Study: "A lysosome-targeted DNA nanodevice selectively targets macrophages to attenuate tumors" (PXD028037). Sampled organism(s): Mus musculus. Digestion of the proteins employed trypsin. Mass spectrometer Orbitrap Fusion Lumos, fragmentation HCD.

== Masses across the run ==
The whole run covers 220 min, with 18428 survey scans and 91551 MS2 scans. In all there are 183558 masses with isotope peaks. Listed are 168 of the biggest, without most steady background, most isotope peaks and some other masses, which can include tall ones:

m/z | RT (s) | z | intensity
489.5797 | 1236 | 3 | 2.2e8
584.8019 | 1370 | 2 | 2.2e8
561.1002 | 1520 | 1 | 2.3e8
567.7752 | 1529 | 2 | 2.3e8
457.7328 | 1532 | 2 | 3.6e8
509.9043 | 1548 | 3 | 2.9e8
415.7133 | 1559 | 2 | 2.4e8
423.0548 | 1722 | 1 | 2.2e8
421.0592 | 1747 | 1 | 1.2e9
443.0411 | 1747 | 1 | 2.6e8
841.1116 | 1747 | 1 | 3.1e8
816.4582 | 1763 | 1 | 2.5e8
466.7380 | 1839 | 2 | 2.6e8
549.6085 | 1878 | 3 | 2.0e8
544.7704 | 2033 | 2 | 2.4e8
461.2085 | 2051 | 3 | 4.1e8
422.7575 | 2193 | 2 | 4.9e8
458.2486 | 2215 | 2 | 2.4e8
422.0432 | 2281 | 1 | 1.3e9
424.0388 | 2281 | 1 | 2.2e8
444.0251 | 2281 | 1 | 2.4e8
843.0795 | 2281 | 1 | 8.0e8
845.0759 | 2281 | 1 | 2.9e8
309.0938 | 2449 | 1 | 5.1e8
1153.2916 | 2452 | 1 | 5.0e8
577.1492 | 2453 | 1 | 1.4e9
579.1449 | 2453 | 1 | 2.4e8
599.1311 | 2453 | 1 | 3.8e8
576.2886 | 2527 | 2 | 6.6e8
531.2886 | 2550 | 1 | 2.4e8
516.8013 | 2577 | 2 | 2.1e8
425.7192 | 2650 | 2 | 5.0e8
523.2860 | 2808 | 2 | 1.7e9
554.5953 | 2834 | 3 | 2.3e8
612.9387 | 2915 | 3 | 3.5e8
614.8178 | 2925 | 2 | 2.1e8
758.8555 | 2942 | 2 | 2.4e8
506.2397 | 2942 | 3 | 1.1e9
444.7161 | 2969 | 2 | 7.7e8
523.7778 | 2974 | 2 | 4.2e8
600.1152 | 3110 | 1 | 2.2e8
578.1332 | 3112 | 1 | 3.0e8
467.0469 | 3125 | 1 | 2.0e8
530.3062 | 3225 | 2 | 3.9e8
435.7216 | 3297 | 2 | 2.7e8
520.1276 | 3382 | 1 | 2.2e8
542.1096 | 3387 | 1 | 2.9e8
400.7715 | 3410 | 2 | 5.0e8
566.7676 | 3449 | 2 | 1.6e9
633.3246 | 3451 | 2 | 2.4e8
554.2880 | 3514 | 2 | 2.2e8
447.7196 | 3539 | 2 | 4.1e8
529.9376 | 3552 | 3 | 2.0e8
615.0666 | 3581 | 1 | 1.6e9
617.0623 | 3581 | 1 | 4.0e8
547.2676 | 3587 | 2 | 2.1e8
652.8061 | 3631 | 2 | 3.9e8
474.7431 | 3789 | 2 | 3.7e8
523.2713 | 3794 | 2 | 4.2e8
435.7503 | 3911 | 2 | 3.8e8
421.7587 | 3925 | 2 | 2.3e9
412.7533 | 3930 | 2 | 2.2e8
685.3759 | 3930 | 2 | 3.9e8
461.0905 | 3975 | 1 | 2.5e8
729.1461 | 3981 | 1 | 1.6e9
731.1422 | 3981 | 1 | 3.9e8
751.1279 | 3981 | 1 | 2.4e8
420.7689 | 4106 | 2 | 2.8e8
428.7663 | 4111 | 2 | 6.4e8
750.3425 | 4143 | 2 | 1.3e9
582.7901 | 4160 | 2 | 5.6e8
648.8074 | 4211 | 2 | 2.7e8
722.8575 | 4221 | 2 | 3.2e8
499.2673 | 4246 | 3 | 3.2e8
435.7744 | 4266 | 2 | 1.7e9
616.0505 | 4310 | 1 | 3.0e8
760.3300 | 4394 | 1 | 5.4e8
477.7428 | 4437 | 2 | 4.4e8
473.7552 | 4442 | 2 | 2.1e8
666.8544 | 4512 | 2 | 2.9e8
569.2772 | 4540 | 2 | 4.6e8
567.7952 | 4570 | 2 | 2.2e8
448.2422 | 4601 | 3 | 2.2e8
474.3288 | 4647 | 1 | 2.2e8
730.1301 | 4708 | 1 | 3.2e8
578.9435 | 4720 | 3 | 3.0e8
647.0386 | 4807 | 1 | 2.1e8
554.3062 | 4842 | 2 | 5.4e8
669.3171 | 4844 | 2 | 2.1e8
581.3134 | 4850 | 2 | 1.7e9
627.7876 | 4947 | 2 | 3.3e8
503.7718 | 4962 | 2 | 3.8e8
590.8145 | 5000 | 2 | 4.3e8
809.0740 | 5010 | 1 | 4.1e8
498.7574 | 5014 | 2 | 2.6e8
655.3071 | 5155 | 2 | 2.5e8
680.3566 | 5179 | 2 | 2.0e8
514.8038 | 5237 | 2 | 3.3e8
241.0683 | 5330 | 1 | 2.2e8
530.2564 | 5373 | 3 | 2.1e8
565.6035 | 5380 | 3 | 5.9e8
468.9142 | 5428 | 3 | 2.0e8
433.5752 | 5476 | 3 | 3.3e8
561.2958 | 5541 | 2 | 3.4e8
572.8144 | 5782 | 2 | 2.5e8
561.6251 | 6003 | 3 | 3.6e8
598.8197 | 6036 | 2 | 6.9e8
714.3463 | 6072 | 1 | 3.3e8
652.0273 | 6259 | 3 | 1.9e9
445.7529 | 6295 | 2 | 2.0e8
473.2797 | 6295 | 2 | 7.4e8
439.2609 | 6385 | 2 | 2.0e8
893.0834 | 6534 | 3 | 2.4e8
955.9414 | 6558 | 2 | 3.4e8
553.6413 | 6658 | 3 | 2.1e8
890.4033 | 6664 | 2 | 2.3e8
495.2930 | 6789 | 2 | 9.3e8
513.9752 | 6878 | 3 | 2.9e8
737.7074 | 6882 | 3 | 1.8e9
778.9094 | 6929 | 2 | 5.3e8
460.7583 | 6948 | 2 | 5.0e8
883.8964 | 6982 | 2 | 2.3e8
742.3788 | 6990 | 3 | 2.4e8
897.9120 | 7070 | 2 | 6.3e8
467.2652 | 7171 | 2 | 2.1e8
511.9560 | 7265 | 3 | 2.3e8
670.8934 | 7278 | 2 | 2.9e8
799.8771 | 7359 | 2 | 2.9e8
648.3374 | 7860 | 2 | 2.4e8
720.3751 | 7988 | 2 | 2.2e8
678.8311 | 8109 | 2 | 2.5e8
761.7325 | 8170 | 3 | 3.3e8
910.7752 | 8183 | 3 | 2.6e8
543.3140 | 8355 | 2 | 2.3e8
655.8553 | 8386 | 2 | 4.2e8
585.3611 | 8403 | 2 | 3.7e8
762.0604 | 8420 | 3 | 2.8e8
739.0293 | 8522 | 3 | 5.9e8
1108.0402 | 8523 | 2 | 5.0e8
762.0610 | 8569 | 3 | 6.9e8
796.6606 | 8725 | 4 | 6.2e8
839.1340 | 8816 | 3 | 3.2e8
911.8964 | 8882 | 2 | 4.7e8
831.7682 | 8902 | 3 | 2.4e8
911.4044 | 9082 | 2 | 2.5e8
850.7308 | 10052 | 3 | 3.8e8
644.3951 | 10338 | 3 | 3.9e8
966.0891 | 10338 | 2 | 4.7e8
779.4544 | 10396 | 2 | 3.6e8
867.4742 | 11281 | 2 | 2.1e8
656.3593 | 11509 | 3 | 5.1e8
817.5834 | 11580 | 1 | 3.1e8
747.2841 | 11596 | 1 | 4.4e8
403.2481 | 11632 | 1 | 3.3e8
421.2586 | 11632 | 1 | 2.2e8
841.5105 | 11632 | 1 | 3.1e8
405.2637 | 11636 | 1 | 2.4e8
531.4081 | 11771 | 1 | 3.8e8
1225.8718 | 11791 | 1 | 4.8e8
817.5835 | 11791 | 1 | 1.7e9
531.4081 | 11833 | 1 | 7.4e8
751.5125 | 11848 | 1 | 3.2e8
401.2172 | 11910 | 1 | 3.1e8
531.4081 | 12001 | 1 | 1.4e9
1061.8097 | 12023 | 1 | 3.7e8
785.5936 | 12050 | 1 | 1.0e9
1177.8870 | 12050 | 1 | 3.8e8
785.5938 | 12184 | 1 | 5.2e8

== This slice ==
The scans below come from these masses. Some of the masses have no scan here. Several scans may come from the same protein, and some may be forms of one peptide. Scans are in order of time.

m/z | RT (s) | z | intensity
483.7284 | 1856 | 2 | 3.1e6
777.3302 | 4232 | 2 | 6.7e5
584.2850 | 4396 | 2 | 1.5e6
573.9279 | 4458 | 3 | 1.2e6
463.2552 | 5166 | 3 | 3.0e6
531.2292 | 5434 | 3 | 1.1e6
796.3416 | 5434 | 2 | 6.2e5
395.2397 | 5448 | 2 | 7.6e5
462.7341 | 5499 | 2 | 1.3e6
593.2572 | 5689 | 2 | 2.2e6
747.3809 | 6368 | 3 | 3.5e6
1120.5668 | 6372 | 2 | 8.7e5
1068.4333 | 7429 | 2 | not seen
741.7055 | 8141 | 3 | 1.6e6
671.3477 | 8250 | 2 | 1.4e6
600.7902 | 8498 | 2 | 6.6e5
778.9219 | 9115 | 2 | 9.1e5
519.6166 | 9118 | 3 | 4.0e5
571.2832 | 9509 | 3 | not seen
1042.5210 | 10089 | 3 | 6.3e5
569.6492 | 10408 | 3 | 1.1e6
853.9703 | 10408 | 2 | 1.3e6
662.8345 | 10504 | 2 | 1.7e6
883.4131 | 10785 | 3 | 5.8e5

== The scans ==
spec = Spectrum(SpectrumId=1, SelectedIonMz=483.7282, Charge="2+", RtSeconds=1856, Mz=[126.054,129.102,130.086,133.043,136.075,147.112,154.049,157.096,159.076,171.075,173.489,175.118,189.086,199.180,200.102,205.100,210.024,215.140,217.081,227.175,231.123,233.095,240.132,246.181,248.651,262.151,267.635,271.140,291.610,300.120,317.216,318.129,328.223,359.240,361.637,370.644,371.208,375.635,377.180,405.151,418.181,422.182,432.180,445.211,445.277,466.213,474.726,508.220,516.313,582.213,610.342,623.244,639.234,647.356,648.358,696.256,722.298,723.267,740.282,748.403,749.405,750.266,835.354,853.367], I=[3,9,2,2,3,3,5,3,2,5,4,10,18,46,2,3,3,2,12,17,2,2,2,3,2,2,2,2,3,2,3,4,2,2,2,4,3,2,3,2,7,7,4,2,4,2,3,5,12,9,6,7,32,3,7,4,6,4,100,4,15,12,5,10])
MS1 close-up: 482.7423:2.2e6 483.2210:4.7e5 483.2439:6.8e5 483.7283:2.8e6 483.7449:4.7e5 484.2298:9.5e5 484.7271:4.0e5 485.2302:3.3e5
Identified fragments:
mz,ion
175.12,y1 +R
262.15,y2 +S
422.18,y3 +C(+57.02)
582.21,y4 +C(+57.02)
291.61,y4²⁺
639.23,y5 +G
740.28,y6 +T
370.64,y6²⁺
853.37,y7 +L
227.18,b2 +LL
328.22,b3 +T
405.15,y3-NH3
361.64,y6-H2O²⁺
835.35,y7-H2O
418.18,y7-H2O²⁺
199.18,a2
474.73,prec-H2O²⁺
159.08,internal-TG
215.14,internal-LT
133.04,imm(C(cam))
Match: LLTGC(+57.02)C(+57.02)SR
Probability correct: 0.99
From: Calcium homeostasis modulator protein 6 (Calhm6, Q8C9E8)

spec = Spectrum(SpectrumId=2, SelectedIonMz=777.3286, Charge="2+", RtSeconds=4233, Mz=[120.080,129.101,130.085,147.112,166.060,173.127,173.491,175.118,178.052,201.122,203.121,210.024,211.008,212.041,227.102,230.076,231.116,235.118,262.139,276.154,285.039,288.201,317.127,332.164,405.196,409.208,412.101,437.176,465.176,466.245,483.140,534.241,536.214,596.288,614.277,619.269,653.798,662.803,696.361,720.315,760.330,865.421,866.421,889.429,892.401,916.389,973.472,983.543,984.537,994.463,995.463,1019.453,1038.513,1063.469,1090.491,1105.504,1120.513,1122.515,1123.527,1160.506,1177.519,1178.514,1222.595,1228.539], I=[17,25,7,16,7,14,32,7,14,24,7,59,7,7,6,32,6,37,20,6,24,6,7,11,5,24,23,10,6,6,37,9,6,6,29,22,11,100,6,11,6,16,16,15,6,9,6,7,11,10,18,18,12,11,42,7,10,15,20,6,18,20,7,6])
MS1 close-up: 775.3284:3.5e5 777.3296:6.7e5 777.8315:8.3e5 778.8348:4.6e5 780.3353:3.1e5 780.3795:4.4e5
Identified fragments:
mz,ion
147.11,y1 +K
276.15,y2 +E
405.20,y3 +E
534.24,y4 +E
720.32,y5 +W
892.40,y7 +TA
1063.47,y9 +GN
1177.52,y11 +GG
230.08,b2 +DN
129.10,y1-H2O
130.09,y1-NH3
120.08,imm(F)
1178.51,y11 iso1
Match: DNFGGGNTAWEEEK
Probability correct: 0.99
From: Protein disulfide isomerase Creld1 (Creld1, Q91XD7)

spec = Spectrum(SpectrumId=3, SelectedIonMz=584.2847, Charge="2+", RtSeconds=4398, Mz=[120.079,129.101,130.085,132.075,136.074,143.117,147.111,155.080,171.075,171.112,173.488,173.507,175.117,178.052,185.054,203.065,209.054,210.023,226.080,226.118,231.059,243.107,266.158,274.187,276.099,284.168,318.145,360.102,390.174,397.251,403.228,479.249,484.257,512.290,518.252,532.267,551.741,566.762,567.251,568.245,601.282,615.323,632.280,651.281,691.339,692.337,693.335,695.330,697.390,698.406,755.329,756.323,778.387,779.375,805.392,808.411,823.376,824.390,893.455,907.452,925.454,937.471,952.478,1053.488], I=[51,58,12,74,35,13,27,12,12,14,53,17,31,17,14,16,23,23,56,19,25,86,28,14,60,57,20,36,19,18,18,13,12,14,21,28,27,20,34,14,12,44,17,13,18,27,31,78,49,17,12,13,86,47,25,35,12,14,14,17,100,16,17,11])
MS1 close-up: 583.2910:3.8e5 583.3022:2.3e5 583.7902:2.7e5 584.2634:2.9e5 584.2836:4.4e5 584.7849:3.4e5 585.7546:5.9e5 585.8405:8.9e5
Identified fragments:
mz,ion
147.11,y1 +K
284.17,y2 +H
397.25,y3 +L
615.32,y5 +SM
778.39,y6 +Y
925.45,y7 +F
243.11,b2 +NQ
390.17,b3 +F
129.10,y1-H2O
130.09,y1-NH3
266.16,y2-H2O
907.45,y7-H2O
518.25,y8-H2O²⁺
226.08,b2-NH3
120.08,imm(F)
136.07,imm(Y)
Match: NQFYSMLHK
Probability correct: 0.99
From: Calcium homeostasis modulator protein 6 (Calhm6, Q8C9E8)

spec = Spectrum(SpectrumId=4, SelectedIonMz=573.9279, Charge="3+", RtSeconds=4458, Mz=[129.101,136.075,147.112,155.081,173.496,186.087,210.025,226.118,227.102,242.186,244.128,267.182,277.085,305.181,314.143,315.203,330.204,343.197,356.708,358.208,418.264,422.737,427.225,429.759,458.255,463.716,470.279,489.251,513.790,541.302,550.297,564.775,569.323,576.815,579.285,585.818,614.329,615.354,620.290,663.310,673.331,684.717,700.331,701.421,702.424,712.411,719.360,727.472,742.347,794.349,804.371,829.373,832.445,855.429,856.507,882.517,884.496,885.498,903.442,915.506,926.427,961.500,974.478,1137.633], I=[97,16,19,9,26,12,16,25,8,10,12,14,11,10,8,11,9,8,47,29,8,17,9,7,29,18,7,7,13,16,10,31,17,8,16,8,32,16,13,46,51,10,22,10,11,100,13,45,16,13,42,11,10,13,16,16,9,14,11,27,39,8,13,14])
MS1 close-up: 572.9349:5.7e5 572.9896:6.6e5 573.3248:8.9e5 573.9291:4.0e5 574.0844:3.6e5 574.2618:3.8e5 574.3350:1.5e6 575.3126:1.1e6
Identified fragments:
mz,ion
147.11,y1 +K
700.33,y5
829.37,y6 +E
926.43,y7 +P
463.72,y7²⁺
663.31,b6
794.35,b7 +M
129.10,y1-H2O
136.08,imm(Y)
Match: KAGYQDMPEYENFK
Probability correct: 0.90
From: Protein transport protein Sec23B (Sec23b, Q9D662)

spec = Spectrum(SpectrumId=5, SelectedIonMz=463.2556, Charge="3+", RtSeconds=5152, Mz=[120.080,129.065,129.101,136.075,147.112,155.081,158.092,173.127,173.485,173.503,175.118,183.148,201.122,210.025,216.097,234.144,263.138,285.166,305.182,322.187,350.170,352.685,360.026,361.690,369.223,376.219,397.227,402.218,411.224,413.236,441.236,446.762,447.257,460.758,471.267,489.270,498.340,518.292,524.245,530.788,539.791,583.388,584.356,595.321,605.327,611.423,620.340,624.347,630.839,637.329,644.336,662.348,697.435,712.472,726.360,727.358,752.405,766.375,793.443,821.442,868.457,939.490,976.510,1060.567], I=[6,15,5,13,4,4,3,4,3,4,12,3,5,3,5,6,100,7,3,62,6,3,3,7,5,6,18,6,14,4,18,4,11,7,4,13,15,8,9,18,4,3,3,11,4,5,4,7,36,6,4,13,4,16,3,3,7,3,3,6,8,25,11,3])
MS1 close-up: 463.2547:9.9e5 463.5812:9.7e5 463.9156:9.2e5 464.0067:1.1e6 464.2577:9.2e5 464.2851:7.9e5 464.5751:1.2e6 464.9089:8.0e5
Identified fragments: none
Match: no peptide assigned
Seems to contain ions of: RFHPPSVVGTLGSAAAASK, 4+, precursor 464.01. Ions: y1 147.11, y2 234.14, y3 305.18, y4 376.22, b3 441.24, y5 447.26, y6 518.29, y7 605.33, y8 662.35, b7 821.44

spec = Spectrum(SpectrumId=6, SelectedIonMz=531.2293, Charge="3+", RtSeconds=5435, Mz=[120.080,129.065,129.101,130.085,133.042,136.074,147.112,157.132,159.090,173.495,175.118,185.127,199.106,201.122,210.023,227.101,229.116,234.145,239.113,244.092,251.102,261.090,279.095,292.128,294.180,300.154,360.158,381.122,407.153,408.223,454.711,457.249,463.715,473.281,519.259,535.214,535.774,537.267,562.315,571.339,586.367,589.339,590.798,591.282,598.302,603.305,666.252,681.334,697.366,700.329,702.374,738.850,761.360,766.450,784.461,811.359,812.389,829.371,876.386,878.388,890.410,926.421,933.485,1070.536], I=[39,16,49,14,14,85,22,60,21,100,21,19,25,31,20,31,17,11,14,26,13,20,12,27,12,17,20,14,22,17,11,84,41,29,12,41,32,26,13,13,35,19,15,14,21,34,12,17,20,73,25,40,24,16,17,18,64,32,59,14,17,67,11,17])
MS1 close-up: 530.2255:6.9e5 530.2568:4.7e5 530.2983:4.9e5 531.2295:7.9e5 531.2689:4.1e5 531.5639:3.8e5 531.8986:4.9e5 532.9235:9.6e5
Against scan 4, the neutral mass is about 128.10 Da lighter. The peaks in common include that scan's y1, y5, y6, y7 and y7²⁺. Moved by the same mass: that scan's b6 to 535.21 (b5 here), b7 to 666.25 (b6 here).
Identified fragments:
mz,ion
147.11,y1 +K
294.18,y2 +F
408.22,y3 +N
537.27,y4 +E
700.33,y5 +Y
829.37,y6 +E
926.42,y7 +P
463.72,y7²⁺
129.07,b2 +AG
292.13,b3 +Y
535.21,b5 +QD
666.25,b6 +M
129.10,y1-H2O
130.09,y1-NH3
519.26,y4-H2O
811.36,y6-H2O
454.71,y7-H2O²⁺
407.15,internal-YQD
120.08,imm(F)
136.07,imm(Y)
Match: AGYQDMPEYENFK
Probability correct: 0.99
From: Protein transport protein Sec23B (Sec23b, Q9D662)

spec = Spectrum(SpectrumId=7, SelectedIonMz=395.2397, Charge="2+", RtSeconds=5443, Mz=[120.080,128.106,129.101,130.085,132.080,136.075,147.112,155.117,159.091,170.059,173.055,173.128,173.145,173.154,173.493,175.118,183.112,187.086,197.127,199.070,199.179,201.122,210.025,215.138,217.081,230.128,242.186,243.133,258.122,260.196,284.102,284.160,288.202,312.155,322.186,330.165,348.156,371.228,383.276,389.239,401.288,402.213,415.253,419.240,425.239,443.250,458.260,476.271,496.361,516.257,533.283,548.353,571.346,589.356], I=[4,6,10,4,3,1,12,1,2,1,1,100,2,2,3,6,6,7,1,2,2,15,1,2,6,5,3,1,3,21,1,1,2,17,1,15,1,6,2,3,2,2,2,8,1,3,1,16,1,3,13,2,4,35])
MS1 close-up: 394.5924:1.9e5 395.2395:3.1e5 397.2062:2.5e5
Identified fragments:
mz,ion
147.11,y1 +K
260.20,y2 +L
389.24,y3 +E
476.27,y4 +S
589.36,y5 +L
201.12,b2 +SI
129.10,y1-H2O
130.09,y1-NH3
242.19,y2-H2O
371.23,y3-H2O
458.26,y4-H2O
230.13,y4-NH3²⁺
571.35,y5-H2O
183.11,b2-H2O
173.13,a2
199.07,internal-SE-H2O
215.14,internal-EL-CO
217.08,internal-SE
243.13,internal-EL
312.16,internal-LSE-H2O
330.17,internal-LSE
443.25,internal-ILSE
Match: SILSELK
Probability correct: 0.50
Next best: SLLSELK 0.50
I/L variants: identical fragment masses.
From: Xaa-Pro aminopeptidase 1 (Xpnpep1, Q6P1B1) (or a close relative)

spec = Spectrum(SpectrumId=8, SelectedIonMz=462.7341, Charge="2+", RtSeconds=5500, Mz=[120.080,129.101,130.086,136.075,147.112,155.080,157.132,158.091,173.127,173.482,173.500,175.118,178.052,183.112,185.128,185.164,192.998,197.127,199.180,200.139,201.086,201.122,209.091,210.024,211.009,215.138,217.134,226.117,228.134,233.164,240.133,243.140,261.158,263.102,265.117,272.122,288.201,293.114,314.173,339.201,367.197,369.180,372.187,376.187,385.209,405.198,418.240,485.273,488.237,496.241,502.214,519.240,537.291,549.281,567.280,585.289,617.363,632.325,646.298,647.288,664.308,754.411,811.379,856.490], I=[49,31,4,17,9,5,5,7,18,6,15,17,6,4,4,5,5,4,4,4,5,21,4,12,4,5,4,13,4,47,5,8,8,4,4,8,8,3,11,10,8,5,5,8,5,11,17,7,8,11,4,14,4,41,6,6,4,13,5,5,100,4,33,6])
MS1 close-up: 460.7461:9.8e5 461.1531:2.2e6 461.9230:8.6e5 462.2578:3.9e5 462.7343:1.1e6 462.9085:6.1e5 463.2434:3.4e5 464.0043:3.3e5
Identified fragments:
mz,ion
175.12,y1 +R
418.24,y4 +SGV
549.28,y5 +M
664.31,y6 +D
811.38,y7 +F
261.16,b2 +LF
376.19,b3 +D
158.09,y1-NH3
646.30,y6-H2O
647.29,y6-NH3
233.16,a2
263.10,internal-FD
120.08,imm(F)
Match: LFDMSGVR
Probability correct: 0.99
From: WD repeat-containing protein 37 (Wdr37, Q8CBE3)

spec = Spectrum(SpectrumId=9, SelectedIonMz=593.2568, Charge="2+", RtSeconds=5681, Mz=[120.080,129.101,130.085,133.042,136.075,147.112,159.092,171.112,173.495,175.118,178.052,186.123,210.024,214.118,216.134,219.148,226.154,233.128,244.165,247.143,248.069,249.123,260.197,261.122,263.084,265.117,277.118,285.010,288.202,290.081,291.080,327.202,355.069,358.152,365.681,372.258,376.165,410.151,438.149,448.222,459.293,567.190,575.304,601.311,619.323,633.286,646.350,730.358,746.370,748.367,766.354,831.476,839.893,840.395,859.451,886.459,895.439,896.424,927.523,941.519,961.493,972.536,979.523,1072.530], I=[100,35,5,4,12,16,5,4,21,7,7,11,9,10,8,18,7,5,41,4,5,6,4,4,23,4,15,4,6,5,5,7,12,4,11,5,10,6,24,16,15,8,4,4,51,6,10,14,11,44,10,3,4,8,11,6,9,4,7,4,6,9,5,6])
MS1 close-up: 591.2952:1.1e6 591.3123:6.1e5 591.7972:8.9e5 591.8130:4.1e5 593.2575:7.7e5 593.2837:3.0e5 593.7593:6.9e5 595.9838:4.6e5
Identified fragments:
mz,ion
147.11,y1 +K
244.17,y2 +P
372.26,y3 +K
459.29,y4 +S
619.32,y5 +C(+57.02)
748.37,y6 +E
895.44,y7 +F
448.22,y7²⁺
291.08,b2 +C(+39.99)F
438.15,b3 +F
567.19,b4 +E
129.10,y1-H2O
130.09,y1-NH3
226.15,y2-H2O
601.31,y5-H2O
730.36,y6-H2O
365.68,y6-H2O²⁺
263.08,a2
410.15,a3
216.13,internal-SK
248.07,internal-C(+57.02)S
249.12,internal-FE-CO
277.12,internal-FE
290.08,internal-EC(+57.02)
358.15,internal-C(+57.02)SK-H2O
376.17,internal-C(+57.02)SK
120.08,imm(F)
133.04,imm(C(cam))
Match: C(+39.99)FFEC(+57.02)SKPK
Probability correct: 0.75
From: Calcium homeostasis modulator protein 6 (Calhm6, Q8C9E8), if the peptide is right

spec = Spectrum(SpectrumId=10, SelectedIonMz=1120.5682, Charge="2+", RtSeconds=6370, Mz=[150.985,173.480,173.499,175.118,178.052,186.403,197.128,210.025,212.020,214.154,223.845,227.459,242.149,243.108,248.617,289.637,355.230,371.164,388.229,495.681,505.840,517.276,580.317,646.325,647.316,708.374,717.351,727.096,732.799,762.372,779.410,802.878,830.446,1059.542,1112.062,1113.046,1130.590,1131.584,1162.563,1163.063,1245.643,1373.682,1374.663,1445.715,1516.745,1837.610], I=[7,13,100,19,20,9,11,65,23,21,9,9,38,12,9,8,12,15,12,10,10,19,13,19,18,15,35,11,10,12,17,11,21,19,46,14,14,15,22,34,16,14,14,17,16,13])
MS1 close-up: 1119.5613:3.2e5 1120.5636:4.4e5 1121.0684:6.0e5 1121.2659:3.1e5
Identified fragments:
mz,ion
175.12,y1 +R
388.23,y3 +NV
517.28,y4 +E
646.33,y5 +E
717.35,y6 +A
830.45,y7 +L
1059.54,y9 +TQ
1130.59,y10 +A
1373.68,y12 +EN
242.15,b2 +QI
355.23,b3 +L
580.32,b5-NH3
708.37,b6-NH3
779.41,b7-NH3
214.15,a2
1112.06,prec-NH3²⁺
1131.58,y10 iso1
Match: QILQNQAAENATQLAEENVR
Probability correct: 0.99
From: Calcium homeostasis modulator protein 6 (Calhm6, Q8C9E8)

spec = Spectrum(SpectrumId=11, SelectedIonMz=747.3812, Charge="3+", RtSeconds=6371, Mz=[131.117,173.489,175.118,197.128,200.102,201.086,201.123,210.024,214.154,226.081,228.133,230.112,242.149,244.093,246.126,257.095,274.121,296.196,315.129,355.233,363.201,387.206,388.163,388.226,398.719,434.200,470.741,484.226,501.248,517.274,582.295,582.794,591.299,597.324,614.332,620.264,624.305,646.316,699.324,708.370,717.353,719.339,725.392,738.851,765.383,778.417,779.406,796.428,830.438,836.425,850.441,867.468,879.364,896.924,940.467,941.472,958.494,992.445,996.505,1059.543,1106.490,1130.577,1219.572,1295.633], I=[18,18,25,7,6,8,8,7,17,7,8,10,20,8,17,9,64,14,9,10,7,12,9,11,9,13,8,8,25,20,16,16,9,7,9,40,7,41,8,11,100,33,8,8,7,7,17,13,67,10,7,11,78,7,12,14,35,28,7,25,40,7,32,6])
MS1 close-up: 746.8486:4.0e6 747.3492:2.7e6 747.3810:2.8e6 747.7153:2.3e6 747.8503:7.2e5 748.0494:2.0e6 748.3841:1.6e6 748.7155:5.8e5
The same neutral mass as scan 10, in a different charge state and at about the same time. Shared peaks include scan 10's y1, y3, y4, y5, y6, y7, y9 and y10.
Identified fragments:
mz,ion
175.12,y1 +R
388.23,y3 +NV
517.27,y4 +E
646.32,y5 +E
717.35,y6 +A
830.44,y7 +L
958.49,y8 +Q
1059.54,y9 +T
1130.58,y10 +A
242.15,b2 +QI
355.23,b3 +L
597.32,b5 +QN
725.39,b6 +Q
796.43,b7 +A
867.47,b8 +A
996.51,b9 +E
940.47,y8-H2O
941.47,y8-NH3
470.74,y8-H2O²⁺
708.37,b6-NH3
778.42,b7-H2O
779.41,b7-NH3
850.44,b8-NH3
214.15,a2
200.10,internal-QA
201.09,internal-AE
226.08,internal-EN-H2O
230.11,internal-TQ
244.09,internal-EN
315.13,internal-AEN
Match: QILQNQAAENATQLAEENVR
Probability correct: 0.99
From: Calcium homeostasis modulator protein 6 (Calhm6, Q8C9E8)
Likely co-fragmented peptide: LC(+57.02)LNIC(+57.02)VGESGDR, 2+, precursor 746.85. Ions: b2 274.12, b3 387.21, y4 434.20, b4 501.25, b5 614.33, y6 620.26, y8 879.36, y9 992.45, y10 1106.49, y11 1219.57

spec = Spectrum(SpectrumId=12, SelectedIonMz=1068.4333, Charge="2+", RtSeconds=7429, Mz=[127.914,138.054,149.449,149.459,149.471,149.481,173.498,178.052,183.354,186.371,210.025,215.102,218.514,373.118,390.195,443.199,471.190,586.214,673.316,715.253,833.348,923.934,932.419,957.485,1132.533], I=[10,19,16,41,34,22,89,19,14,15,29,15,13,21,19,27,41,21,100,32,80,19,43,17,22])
Identified fragments:
mz,ion
390.20,y3 +NEK
673.32,y6 +PGE
833.35,y7 +C(+57.02)
932.42,y8 +V
1132.53,y10 +TV
471.19,b4
586.21,b5 +D
715.25,b6 +E
443.20,a4
215.10,internal-DV
Match: C(+39.99)LDVDEC(+57.02)ETVVC(+57.02)PGENEK
Probability correct: 0.35
From: Protein disulfide isomerase Creld1 (Creld1, Q91XD7), if the peptide is right

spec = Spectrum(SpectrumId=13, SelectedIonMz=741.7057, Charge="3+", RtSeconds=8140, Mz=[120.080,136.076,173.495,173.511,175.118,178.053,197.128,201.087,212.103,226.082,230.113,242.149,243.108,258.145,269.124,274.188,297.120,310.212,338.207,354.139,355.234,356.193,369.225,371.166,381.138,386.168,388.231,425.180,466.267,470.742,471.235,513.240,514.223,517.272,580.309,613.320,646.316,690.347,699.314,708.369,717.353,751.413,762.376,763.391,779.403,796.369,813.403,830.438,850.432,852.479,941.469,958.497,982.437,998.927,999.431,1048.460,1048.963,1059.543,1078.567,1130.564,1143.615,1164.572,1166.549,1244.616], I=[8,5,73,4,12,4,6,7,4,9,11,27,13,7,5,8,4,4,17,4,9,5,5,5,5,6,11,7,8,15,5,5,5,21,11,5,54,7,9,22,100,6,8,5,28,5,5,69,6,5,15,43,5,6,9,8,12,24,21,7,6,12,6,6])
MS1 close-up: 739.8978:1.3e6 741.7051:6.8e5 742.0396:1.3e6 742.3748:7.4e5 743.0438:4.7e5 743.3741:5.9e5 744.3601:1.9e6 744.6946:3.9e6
Against scan 11, the neutral mass is about 17.03 Da lighter. Shared peaks include that scan's y1, y3, y4, y5, y6, y7, y8 and y9. Moved by the same mass: scan 11's b3 to 338.21, b5 to 580.31, b6 to 708.37, b7 to 779.40.
Identified fragments:
mz,ion
175.12,y1 +R
274.19,y2 +V
388.23,y3 +N
517.27,y4 +E
646.32,y5 +E
717.35,y6 +A
830.44,y7 +L
958.50,y8 +Q
1059.54,y9 +T
1244.62,y11 +NA
338.21,b3 +(-17.03)-QIL
466.27,b4 +Q
580.31,b5 +N
708.37,b6 +Q
779.40,b7 +A
1164.57,b11
813.40,y7-NH3
941.47,y8-NH3
470.74,y8-H2O²⁺
471.24,y8-NH3²⁺
762.38,b7-NH3
197.13,a2
310.21,a3
751.41,a7
201.09,internal-AE
212.10,internal-TQ-H2O
230.11,internal-TQ
242.15,internal-LQ
243.11,internal-QN
355.23,internal-ILQ
356.19,internal-LQN
371.17,internal-QNQ
386.17,internal-AAEN
Match: (-17.03)-QILQNQAAENATQLAEENVR
Probability correct: 0.99
From: Calcium homeostasis modulator protein 6 (Calhm6, Q8C9E8)

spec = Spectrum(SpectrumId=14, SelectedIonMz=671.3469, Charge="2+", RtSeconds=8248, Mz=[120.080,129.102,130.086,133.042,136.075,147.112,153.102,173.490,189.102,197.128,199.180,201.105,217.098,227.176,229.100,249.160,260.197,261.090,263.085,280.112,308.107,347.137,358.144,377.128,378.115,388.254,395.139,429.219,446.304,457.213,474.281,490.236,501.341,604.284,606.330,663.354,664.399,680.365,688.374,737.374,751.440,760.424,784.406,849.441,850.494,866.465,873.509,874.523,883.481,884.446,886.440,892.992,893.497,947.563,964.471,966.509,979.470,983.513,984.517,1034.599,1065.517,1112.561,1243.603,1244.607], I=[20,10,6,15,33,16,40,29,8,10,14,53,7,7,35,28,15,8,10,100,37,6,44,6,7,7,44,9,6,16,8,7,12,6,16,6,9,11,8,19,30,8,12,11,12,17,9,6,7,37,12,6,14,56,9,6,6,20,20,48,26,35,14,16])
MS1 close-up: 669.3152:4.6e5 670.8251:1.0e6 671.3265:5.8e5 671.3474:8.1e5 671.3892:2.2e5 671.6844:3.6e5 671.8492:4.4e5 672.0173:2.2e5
Identified fragments:
mz,ion
147.11,y1 +K
260.20,y2 +L
388.25,y3 +Q
501.34,y4 +L
664.40,y5 +Y
751.44,y6 +S
850.49,y7 +V
947.56,y8 +P
474.28,y8²⁺
1034.60,y9 +S
308.11,b2 +C(+57.02)F
395.14,b3 +S
129.10,y1-H2O
130.09,y1-NH3
377.13,b3-H2O
133.04,a1
280.11,a2
197.13,internal-PV
120.08,imm(F)
136.08,imm(Y)
Match: C(+57.02)FSPVSYLQLK
Probability correct: 0.99
From: Calcium homeostasis modulator protein 6 (Calhm6, Q8C9E8)

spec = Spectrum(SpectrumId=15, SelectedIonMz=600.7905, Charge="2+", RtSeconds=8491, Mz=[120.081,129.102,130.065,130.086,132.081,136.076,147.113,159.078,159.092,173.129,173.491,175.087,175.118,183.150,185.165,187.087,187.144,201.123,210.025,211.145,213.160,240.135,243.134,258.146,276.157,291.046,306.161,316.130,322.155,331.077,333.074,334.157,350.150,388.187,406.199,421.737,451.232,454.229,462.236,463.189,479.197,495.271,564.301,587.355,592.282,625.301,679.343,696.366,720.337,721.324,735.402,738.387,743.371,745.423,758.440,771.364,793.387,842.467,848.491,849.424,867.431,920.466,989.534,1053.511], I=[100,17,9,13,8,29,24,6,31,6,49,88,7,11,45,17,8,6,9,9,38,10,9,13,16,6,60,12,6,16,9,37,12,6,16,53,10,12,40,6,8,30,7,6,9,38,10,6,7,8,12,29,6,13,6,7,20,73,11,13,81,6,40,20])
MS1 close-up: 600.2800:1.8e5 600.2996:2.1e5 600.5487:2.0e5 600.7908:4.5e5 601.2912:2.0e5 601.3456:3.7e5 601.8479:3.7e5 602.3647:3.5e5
Identified fragments:
mz,ion
147.11,y1 +K
276.16,y2 +E
462.24,y3 +W
625.30,y4 +Y
738.39,y5 +I
867.43,y6 +E
1053.51,y7 +W
334.16,b2 +FW
129.10,y1-H2O
130.09,y1-NH3
258.15,y2-H2O
849.42,y6-H2O
306.16,a2
592.28,prec-NH3²⁺
243.13,internal-EI
316.13,internal-WE
322.16,internal-YW-CO
350.15,internal-YW
388.19,internal-EIY-H2O
406.20,internal-EIY
479.20,internal-YWE
120.08,imm(F)
136.08,imm(Y)
159.09,imm(W)
Match: FWEIYWEK
Probability correct: 0.99
From: Calcium homeostasis modulator protein 6 (Calhm6, Q8C9E8)

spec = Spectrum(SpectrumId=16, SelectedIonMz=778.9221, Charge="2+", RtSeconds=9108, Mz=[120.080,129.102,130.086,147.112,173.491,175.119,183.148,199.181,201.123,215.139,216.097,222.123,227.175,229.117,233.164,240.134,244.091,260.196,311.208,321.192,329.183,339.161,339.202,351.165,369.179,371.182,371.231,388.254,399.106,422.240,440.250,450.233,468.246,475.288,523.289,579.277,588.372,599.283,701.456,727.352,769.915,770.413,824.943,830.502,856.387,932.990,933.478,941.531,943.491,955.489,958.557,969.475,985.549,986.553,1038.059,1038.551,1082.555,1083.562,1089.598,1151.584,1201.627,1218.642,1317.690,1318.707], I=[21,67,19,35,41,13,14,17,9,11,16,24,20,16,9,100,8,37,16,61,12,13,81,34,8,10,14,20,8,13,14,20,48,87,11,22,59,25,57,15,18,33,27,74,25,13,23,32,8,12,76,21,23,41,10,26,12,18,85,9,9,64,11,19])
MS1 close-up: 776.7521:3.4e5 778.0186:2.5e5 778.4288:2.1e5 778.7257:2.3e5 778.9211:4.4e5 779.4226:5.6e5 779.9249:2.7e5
Identified fragments:
mz,ion
147.11,y1 +K
260.20,y2 +L
388.25,y3 +Q
475.29,y4 +S
588.37,y5 +L
701.46,y6 +I
830.50,y7 +E
958.56,y8 +Q
1089.60,y9 +M
1218.64,y10 +E
240.13,b2 +(-17.03)-QK
339.20,b3 +V
468.25,b4 +E
599.28,b5 +M
727.35,b6 +Q
856.39,b7 +E
969.48,b8 +I
1082.56,b9 +L
129.10,y1-H2O
130.09,y1-NH3
371.23,y3-NH3
941.53,y8-NH3
222.12,b2-H2O
321.19,b3-H2O
450.23,b4-H2O
1151.58,b10-H2O
311.21,a3
440.25,a4
769.92,prec-H2O²⁺
770.41,prec-NH3²⁺
199.18,internal-IL-CO
201.12,internal-LS
216.10,internal-SQ
227.18,internal-IL
229.12,internal-VE
329.18,internal-LSQ
Match: (-17.03)-QKVEMQEILSQLK
Probability correct: 0.99
From: Calcium homeostasis modulator protein 6 (Calhm6, Q8C9E8)

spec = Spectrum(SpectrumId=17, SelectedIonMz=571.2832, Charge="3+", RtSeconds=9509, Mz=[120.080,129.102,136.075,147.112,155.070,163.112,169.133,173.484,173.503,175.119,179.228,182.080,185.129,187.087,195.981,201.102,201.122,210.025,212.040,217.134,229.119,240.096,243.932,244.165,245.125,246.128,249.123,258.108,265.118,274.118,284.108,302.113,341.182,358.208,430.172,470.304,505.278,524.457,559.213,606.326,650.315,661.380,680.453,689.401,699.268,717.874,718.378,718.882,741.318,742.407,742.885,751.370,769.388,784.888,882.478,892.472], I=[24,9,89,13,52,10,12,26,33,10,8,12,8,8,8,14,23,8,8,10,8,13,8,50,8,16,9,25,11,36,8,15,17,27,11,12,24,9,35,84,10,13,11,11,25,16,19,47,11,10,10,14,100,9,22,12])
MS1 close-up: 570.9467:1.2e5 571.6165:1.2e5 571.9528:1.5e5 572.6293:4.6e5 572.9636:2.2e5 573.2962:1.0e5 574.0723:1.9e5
Identified fragments:
mz,ion
147.11,y1 +K
244.17,y2 +P
358.21,y3 +N
505.28,y4 +F
606.33,y5 +T
769.39,y6 +Y
882.48,y7 +L
302.11,b2 +DW
430.17,b3 +Q
559.21,b4 +E
129.10,y1-H2O
341.18,y3-NH3
751.37,y6-H2O
741.32,b6-H2O
274.12,a2
185.13,internal-AL
201.12,internal-IS
240.10,internal-QE-H2O
249.12,internal-TF
258.11,internal-QE
265.12,internal-YT
120.08,imm(F)
136.08,imm(Y)
Match: DWQEISALYTFNPK
Probability correct: 0.99
From: Calcium homeostasis modulator protein 6 (Calhm6, Q8C9E8)

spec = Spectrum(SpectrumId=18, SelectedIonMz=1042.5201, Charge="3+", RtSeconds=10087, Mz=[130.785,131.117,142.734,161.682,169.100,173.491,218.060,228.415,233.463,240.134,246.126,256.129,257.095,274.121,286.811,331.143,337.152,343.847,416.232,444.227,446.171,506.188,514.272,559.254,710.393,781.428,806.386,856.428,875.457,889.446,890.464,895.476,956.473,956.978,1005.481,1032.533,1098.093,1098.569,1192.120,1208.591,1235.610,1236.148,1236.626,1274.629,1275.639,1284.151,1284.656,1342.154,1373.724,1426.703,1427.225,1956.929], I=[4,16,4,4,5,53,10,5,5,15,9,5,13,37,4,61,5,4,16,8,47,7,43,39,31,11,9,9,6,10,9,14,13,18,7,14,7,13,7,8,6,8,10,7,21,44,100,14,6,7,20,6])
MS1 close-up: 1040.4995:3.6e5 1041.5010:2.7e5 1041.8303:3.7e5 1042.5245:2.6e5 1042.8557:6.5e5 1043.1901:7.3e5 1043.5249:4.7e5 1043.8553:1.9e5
Identified fragments:
mz,ion
514.27,y5
710.39,y7 +PV
781.43,y8 +A
895.48,y9 +N
1032.53,y10 +H
1274.63,y12 +NQ
956.47,y17²⁺
1192.12,y22²⁺
1235.61,y23²⁺ +S
1284.15,y24²⁺ +P
1426.70,y27²⁺ +GLD
274.12,b2 +IC(+57.02)
331.14,b3 +G
444.23,b4 +L
559.25,b5 +D
1208.59,b22²⁺
1275.64,y24-NH3²⁺
246.13,a2
416.23,a4
218.06,internal-C(+57.02)G
446.17,internal-C(+57.02)GLD
956.98,y17²⁺ iso1
1284.66,y24²⁺ iso1
Match: IC(+57.02)GLDPSSTLGIYFEVVNQHNAPVPQGGR
Probability correct: 0.99
From: Protein transport protein Sec23B (Sec23b, Q9D662)

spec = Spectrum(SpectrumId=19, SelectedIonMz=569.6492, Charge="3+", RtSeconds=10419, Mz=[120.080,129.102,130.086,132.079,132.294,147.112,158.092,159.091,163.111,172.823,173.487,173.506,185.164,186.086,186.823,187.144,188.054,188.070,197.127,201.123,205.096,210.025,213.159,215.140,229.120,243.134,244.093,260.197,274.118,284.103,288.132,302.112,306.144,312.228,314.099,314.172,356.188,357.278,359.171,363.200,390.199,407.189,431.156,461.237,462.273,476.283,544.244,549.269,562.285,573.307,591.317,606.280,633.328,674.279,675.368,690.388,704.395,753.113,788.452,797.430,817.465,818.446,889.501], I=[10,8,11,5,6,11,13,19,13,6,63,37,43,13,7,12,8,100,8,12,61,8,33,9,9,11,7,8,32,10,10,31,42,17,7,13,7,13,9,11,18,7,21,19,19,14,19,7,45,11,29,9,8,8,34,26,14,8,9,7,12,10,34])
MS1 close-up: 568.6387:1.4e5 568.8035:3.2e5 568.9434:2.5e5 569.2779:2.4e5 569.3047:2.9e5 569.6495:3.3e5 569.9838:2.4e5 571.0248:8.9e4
Identified fragments:
mz,ion
147.11,y1 +K
390.20,y4 +GGE
461.24,y5 +A
562.29,y6 +T
675.37,y7 +L
788.45,y8 +L
889.50,y9 +T
186.09,b2 +NA
356.19,b4 +LG
606.28,b6 +YS
818.45,b8 +LV
129.10,y1-H2O
130.09,y1-NH3
158.09,a2
244.09,internal-GGE
Match: NALGYSLVTLLTAGGEK
Probability correct: 0.99
From: Calcium homeostasis modulator protein 6 (Calhm6, Q8C9E8)
Likely co-fragmented peptide: DWEIEVDQVEAMIK, 3+, precursor 568.94. Ions: y2 260.20, b2 302.11, b3 431.16, y4 462.27, b4 544.24, y5 591.32, y6 690.39

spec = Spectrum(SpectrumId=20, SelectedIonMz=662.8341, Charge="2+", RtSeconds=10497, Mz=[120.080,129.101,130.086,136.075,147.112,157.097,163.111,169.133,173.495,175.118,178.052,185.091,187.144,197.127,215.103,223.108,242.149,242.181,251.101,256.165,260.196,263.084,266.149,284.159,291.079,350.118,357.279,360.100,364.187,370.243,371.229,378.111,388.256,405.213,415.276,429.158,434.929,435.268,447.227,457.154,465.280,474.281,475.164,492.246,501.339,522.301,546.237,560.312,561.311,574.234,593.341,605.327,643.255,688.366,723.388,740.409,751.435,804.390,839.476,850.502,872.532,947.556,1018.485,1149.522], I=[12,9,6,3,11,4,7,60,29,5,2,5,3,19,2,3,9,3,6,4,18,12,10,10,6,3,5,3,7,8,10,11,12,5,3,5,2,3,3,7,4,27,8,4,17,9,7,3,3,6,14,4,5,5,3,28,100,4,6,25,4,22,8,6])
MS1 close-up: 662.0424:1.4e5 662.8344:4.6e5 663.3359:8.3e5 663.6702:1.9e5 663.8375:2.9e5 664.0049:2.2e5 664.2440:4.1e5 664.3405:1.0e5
Relative to scan 14, this peptide measures about 17.03 Da lighter. Recurring here: scan 14's y1, y2, y3, y4, y6, y7, y8 and y8²⁺. Moved by the same mass: scan 14's b2 to 291.08, b3 to 378.11.
Identified fragments:
mz,ion
147.11,y1 +K
260.20,y2 +L
388.26,y3 +Q
501.34,y4 +L
751.44,y6 +SY
850.50,y7 +V
947.56,y8 +P
474.28,y8²⁺
291.08,b2 +C(+39.99)F
378.11,b3 +S
475.16,b4 +P
574.23,b5 +V
129.10,y1-H2O
130.09,y1-NH3
370.24,y3-H2O
371.23,y3-NH3
465.28,y8-H2O²⁺
360.10,b3-H2O
457.15,b4-H2O
643.26,b6-H2O
263.08,a2
350.12,a3
546.24,a5
157.10,internal-SP-CO
169.13,internal-PV-CO
185.09,internal-SP
197.13,internal-PV
223.11,internal-SY-CO
242.15,internal-LQ
251.10,internal-SY
266.15,internal-SPV-H2O
284.16,internal-SPV
364.19,internal-SYL
405.21,internal-YLQ
447.23,internal-PVSY
492.25,internal-SYLQ
688.37,internal-PVSYLQ
120.08,imm(F)
136.08,imm(Y)
Match: C(+39.99)FSPVSYLQLK
Probability correct: 0.75
From: Calcium homeostasis modulator protein 6 (Calhm6, Q8C9E8), if the peptide is right

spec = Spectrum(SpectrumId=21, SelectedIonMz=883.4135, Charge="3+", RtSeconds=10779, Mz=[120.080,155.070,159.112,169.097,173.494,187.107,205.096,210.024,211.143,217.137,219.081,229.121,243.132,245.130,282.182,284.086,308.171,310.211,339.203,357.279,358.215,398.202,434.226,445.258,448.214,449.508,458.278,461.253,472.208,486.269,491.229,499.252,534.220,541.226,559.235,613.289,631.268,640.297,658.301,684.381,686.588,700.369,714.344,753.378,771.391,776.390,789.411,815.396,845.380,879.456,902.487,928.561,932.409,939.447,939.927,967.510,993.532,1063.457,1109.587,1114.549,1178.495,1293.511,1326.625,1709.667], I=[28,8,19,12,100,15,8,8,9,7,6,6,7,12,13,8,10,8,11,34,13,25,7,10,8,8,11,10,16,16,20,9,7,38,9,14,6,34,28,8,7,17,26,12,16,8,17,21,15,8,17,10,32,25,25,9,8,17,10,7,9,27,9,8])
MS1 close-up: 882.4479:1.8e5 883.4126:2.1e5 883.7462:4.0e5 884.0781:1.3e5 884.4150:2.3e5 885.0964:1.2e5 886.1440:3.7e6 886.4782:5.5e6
Identified fragments:
mz,ion
398.20,y3 +HEL
499.25,y4 +T
613.29,y5 +N
714.34,y6 +T
845.38,y7 +M
932.41,y8 +S
1063.46,y9 +M
1178.50,y10 +D
1293.51,y11 +D
187.11,b2 +SV
559.24,b6
658.30,b7 +V
771.39,b8 +I
1109.59,b12
243.13,y2-H2O
169.10,b2-H2O
541.23,b6-H2O
640.30,b7-H2O
753.38,b8-H2O
159.11,a2
205.10,internal-GF
211.14,internal-IP
219.08,internal-MS
282.18,internal-IPA
310.21,internal-VIP
339.20,internal-PALG
486.27,internal-PALGF
120.08,imm(F)
Match: SVEGDAVIPALGFVDDMSMTNTHEL
Probability correct: 0.99
From: Calcium homeostasis modulator protein 6 (Calhm6, Q8C9E8)

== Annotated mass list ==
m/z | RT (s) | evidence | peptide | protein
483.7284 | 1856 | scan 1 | LLTGC(+57.02)C(+57.02)SR | Calhm6
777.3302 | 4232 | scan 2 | DNFGGGNTAWEEEK | Creld1
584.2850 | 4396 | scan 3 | NQFYSMLHK | Calhm6
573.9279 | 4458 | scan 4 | KAGYQDMPEYENFK | Sec23b
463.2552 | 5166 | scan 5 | not assigned | -
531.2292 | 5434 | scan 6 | AGYQDMPEYENFK | Sec23b
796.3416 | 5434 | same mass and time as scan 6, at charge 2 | AGYQDMPEYENFK | Sec23b
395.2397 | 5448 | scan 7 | SILSELK (I or L uncertain) | Xpnpep1 (or a close relative)
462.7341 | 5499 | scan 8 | LFDMSGVR | Wdr37
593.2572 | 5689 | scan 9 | C(+39.99)FFEC(+57.02)SKPK (uncertain) | Calhm6, if the peptide is right
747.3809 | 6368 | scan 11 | QILQNQAAENATQLAEENVR | Calhm6
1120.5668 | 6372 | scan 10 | QILQNQAAENATQLAEENVR | Calhm6
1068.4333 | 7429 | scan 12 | C(+39.99)LDVDEC(+57.02)ETVVC(+57.02)PGENEK (only a guess) | Creld1, if the peptide is right
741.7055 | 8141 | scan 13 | (-17.03)-QILQNQAAENATQLAEENVR | Calhm6
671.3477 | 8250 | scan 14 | C(+57.02)FSPVSYLQLK | Calhm6
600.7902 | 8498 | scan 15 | FWEIYWEK | Calhm6
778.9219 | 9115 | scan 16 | (-17.03)-QKVEMQEILSQLK | Calhm6
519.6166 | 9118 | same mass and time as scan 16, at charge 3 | (-17.03)-QKVEMQEILSQLK | Calhm6
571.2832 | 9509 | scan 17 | DWQEISALYTFNPK | Calhm6
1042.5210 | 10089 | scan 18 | IC(+57.02)GLDPSSTLGIYFEVVNQHNAPVPQGGR | Sec23b
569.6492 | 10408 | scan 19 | NALGYSLVTLLTAGGEK | Calhm6
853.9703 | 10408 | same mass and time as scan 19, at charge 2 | NALGYSLVTLLTAGGEK | Calhm6
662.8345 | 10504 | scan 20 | C(+39.99)FSPVSYLQLK (uncertain) | Calhm6, if the peptide is right
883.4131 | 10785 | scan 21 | SVEGDAVIPALGFVDDMSMTNTHEL | Calhm6

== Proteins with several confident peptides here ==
- Scans 1, 3, 10, 11, 13, 14, 15, 16, 17, 19 and 21: 9 peptides of Calcium homeostasis modulator protein 6 (Calhm6, Q8C9E8). These scans cover residues 16-32, 77-84, 157-169, 196-214, 217-236, 254-276 and 289-313 of its 313 residues. Scans 9 and 20 may belong here too.
- Scans 4, 6 and 18: 3 peptides of Protein transport protein Sec23B (Sec23b, Q9D662). These scans cover residues 450-478 and 671-684 of its 767 residues.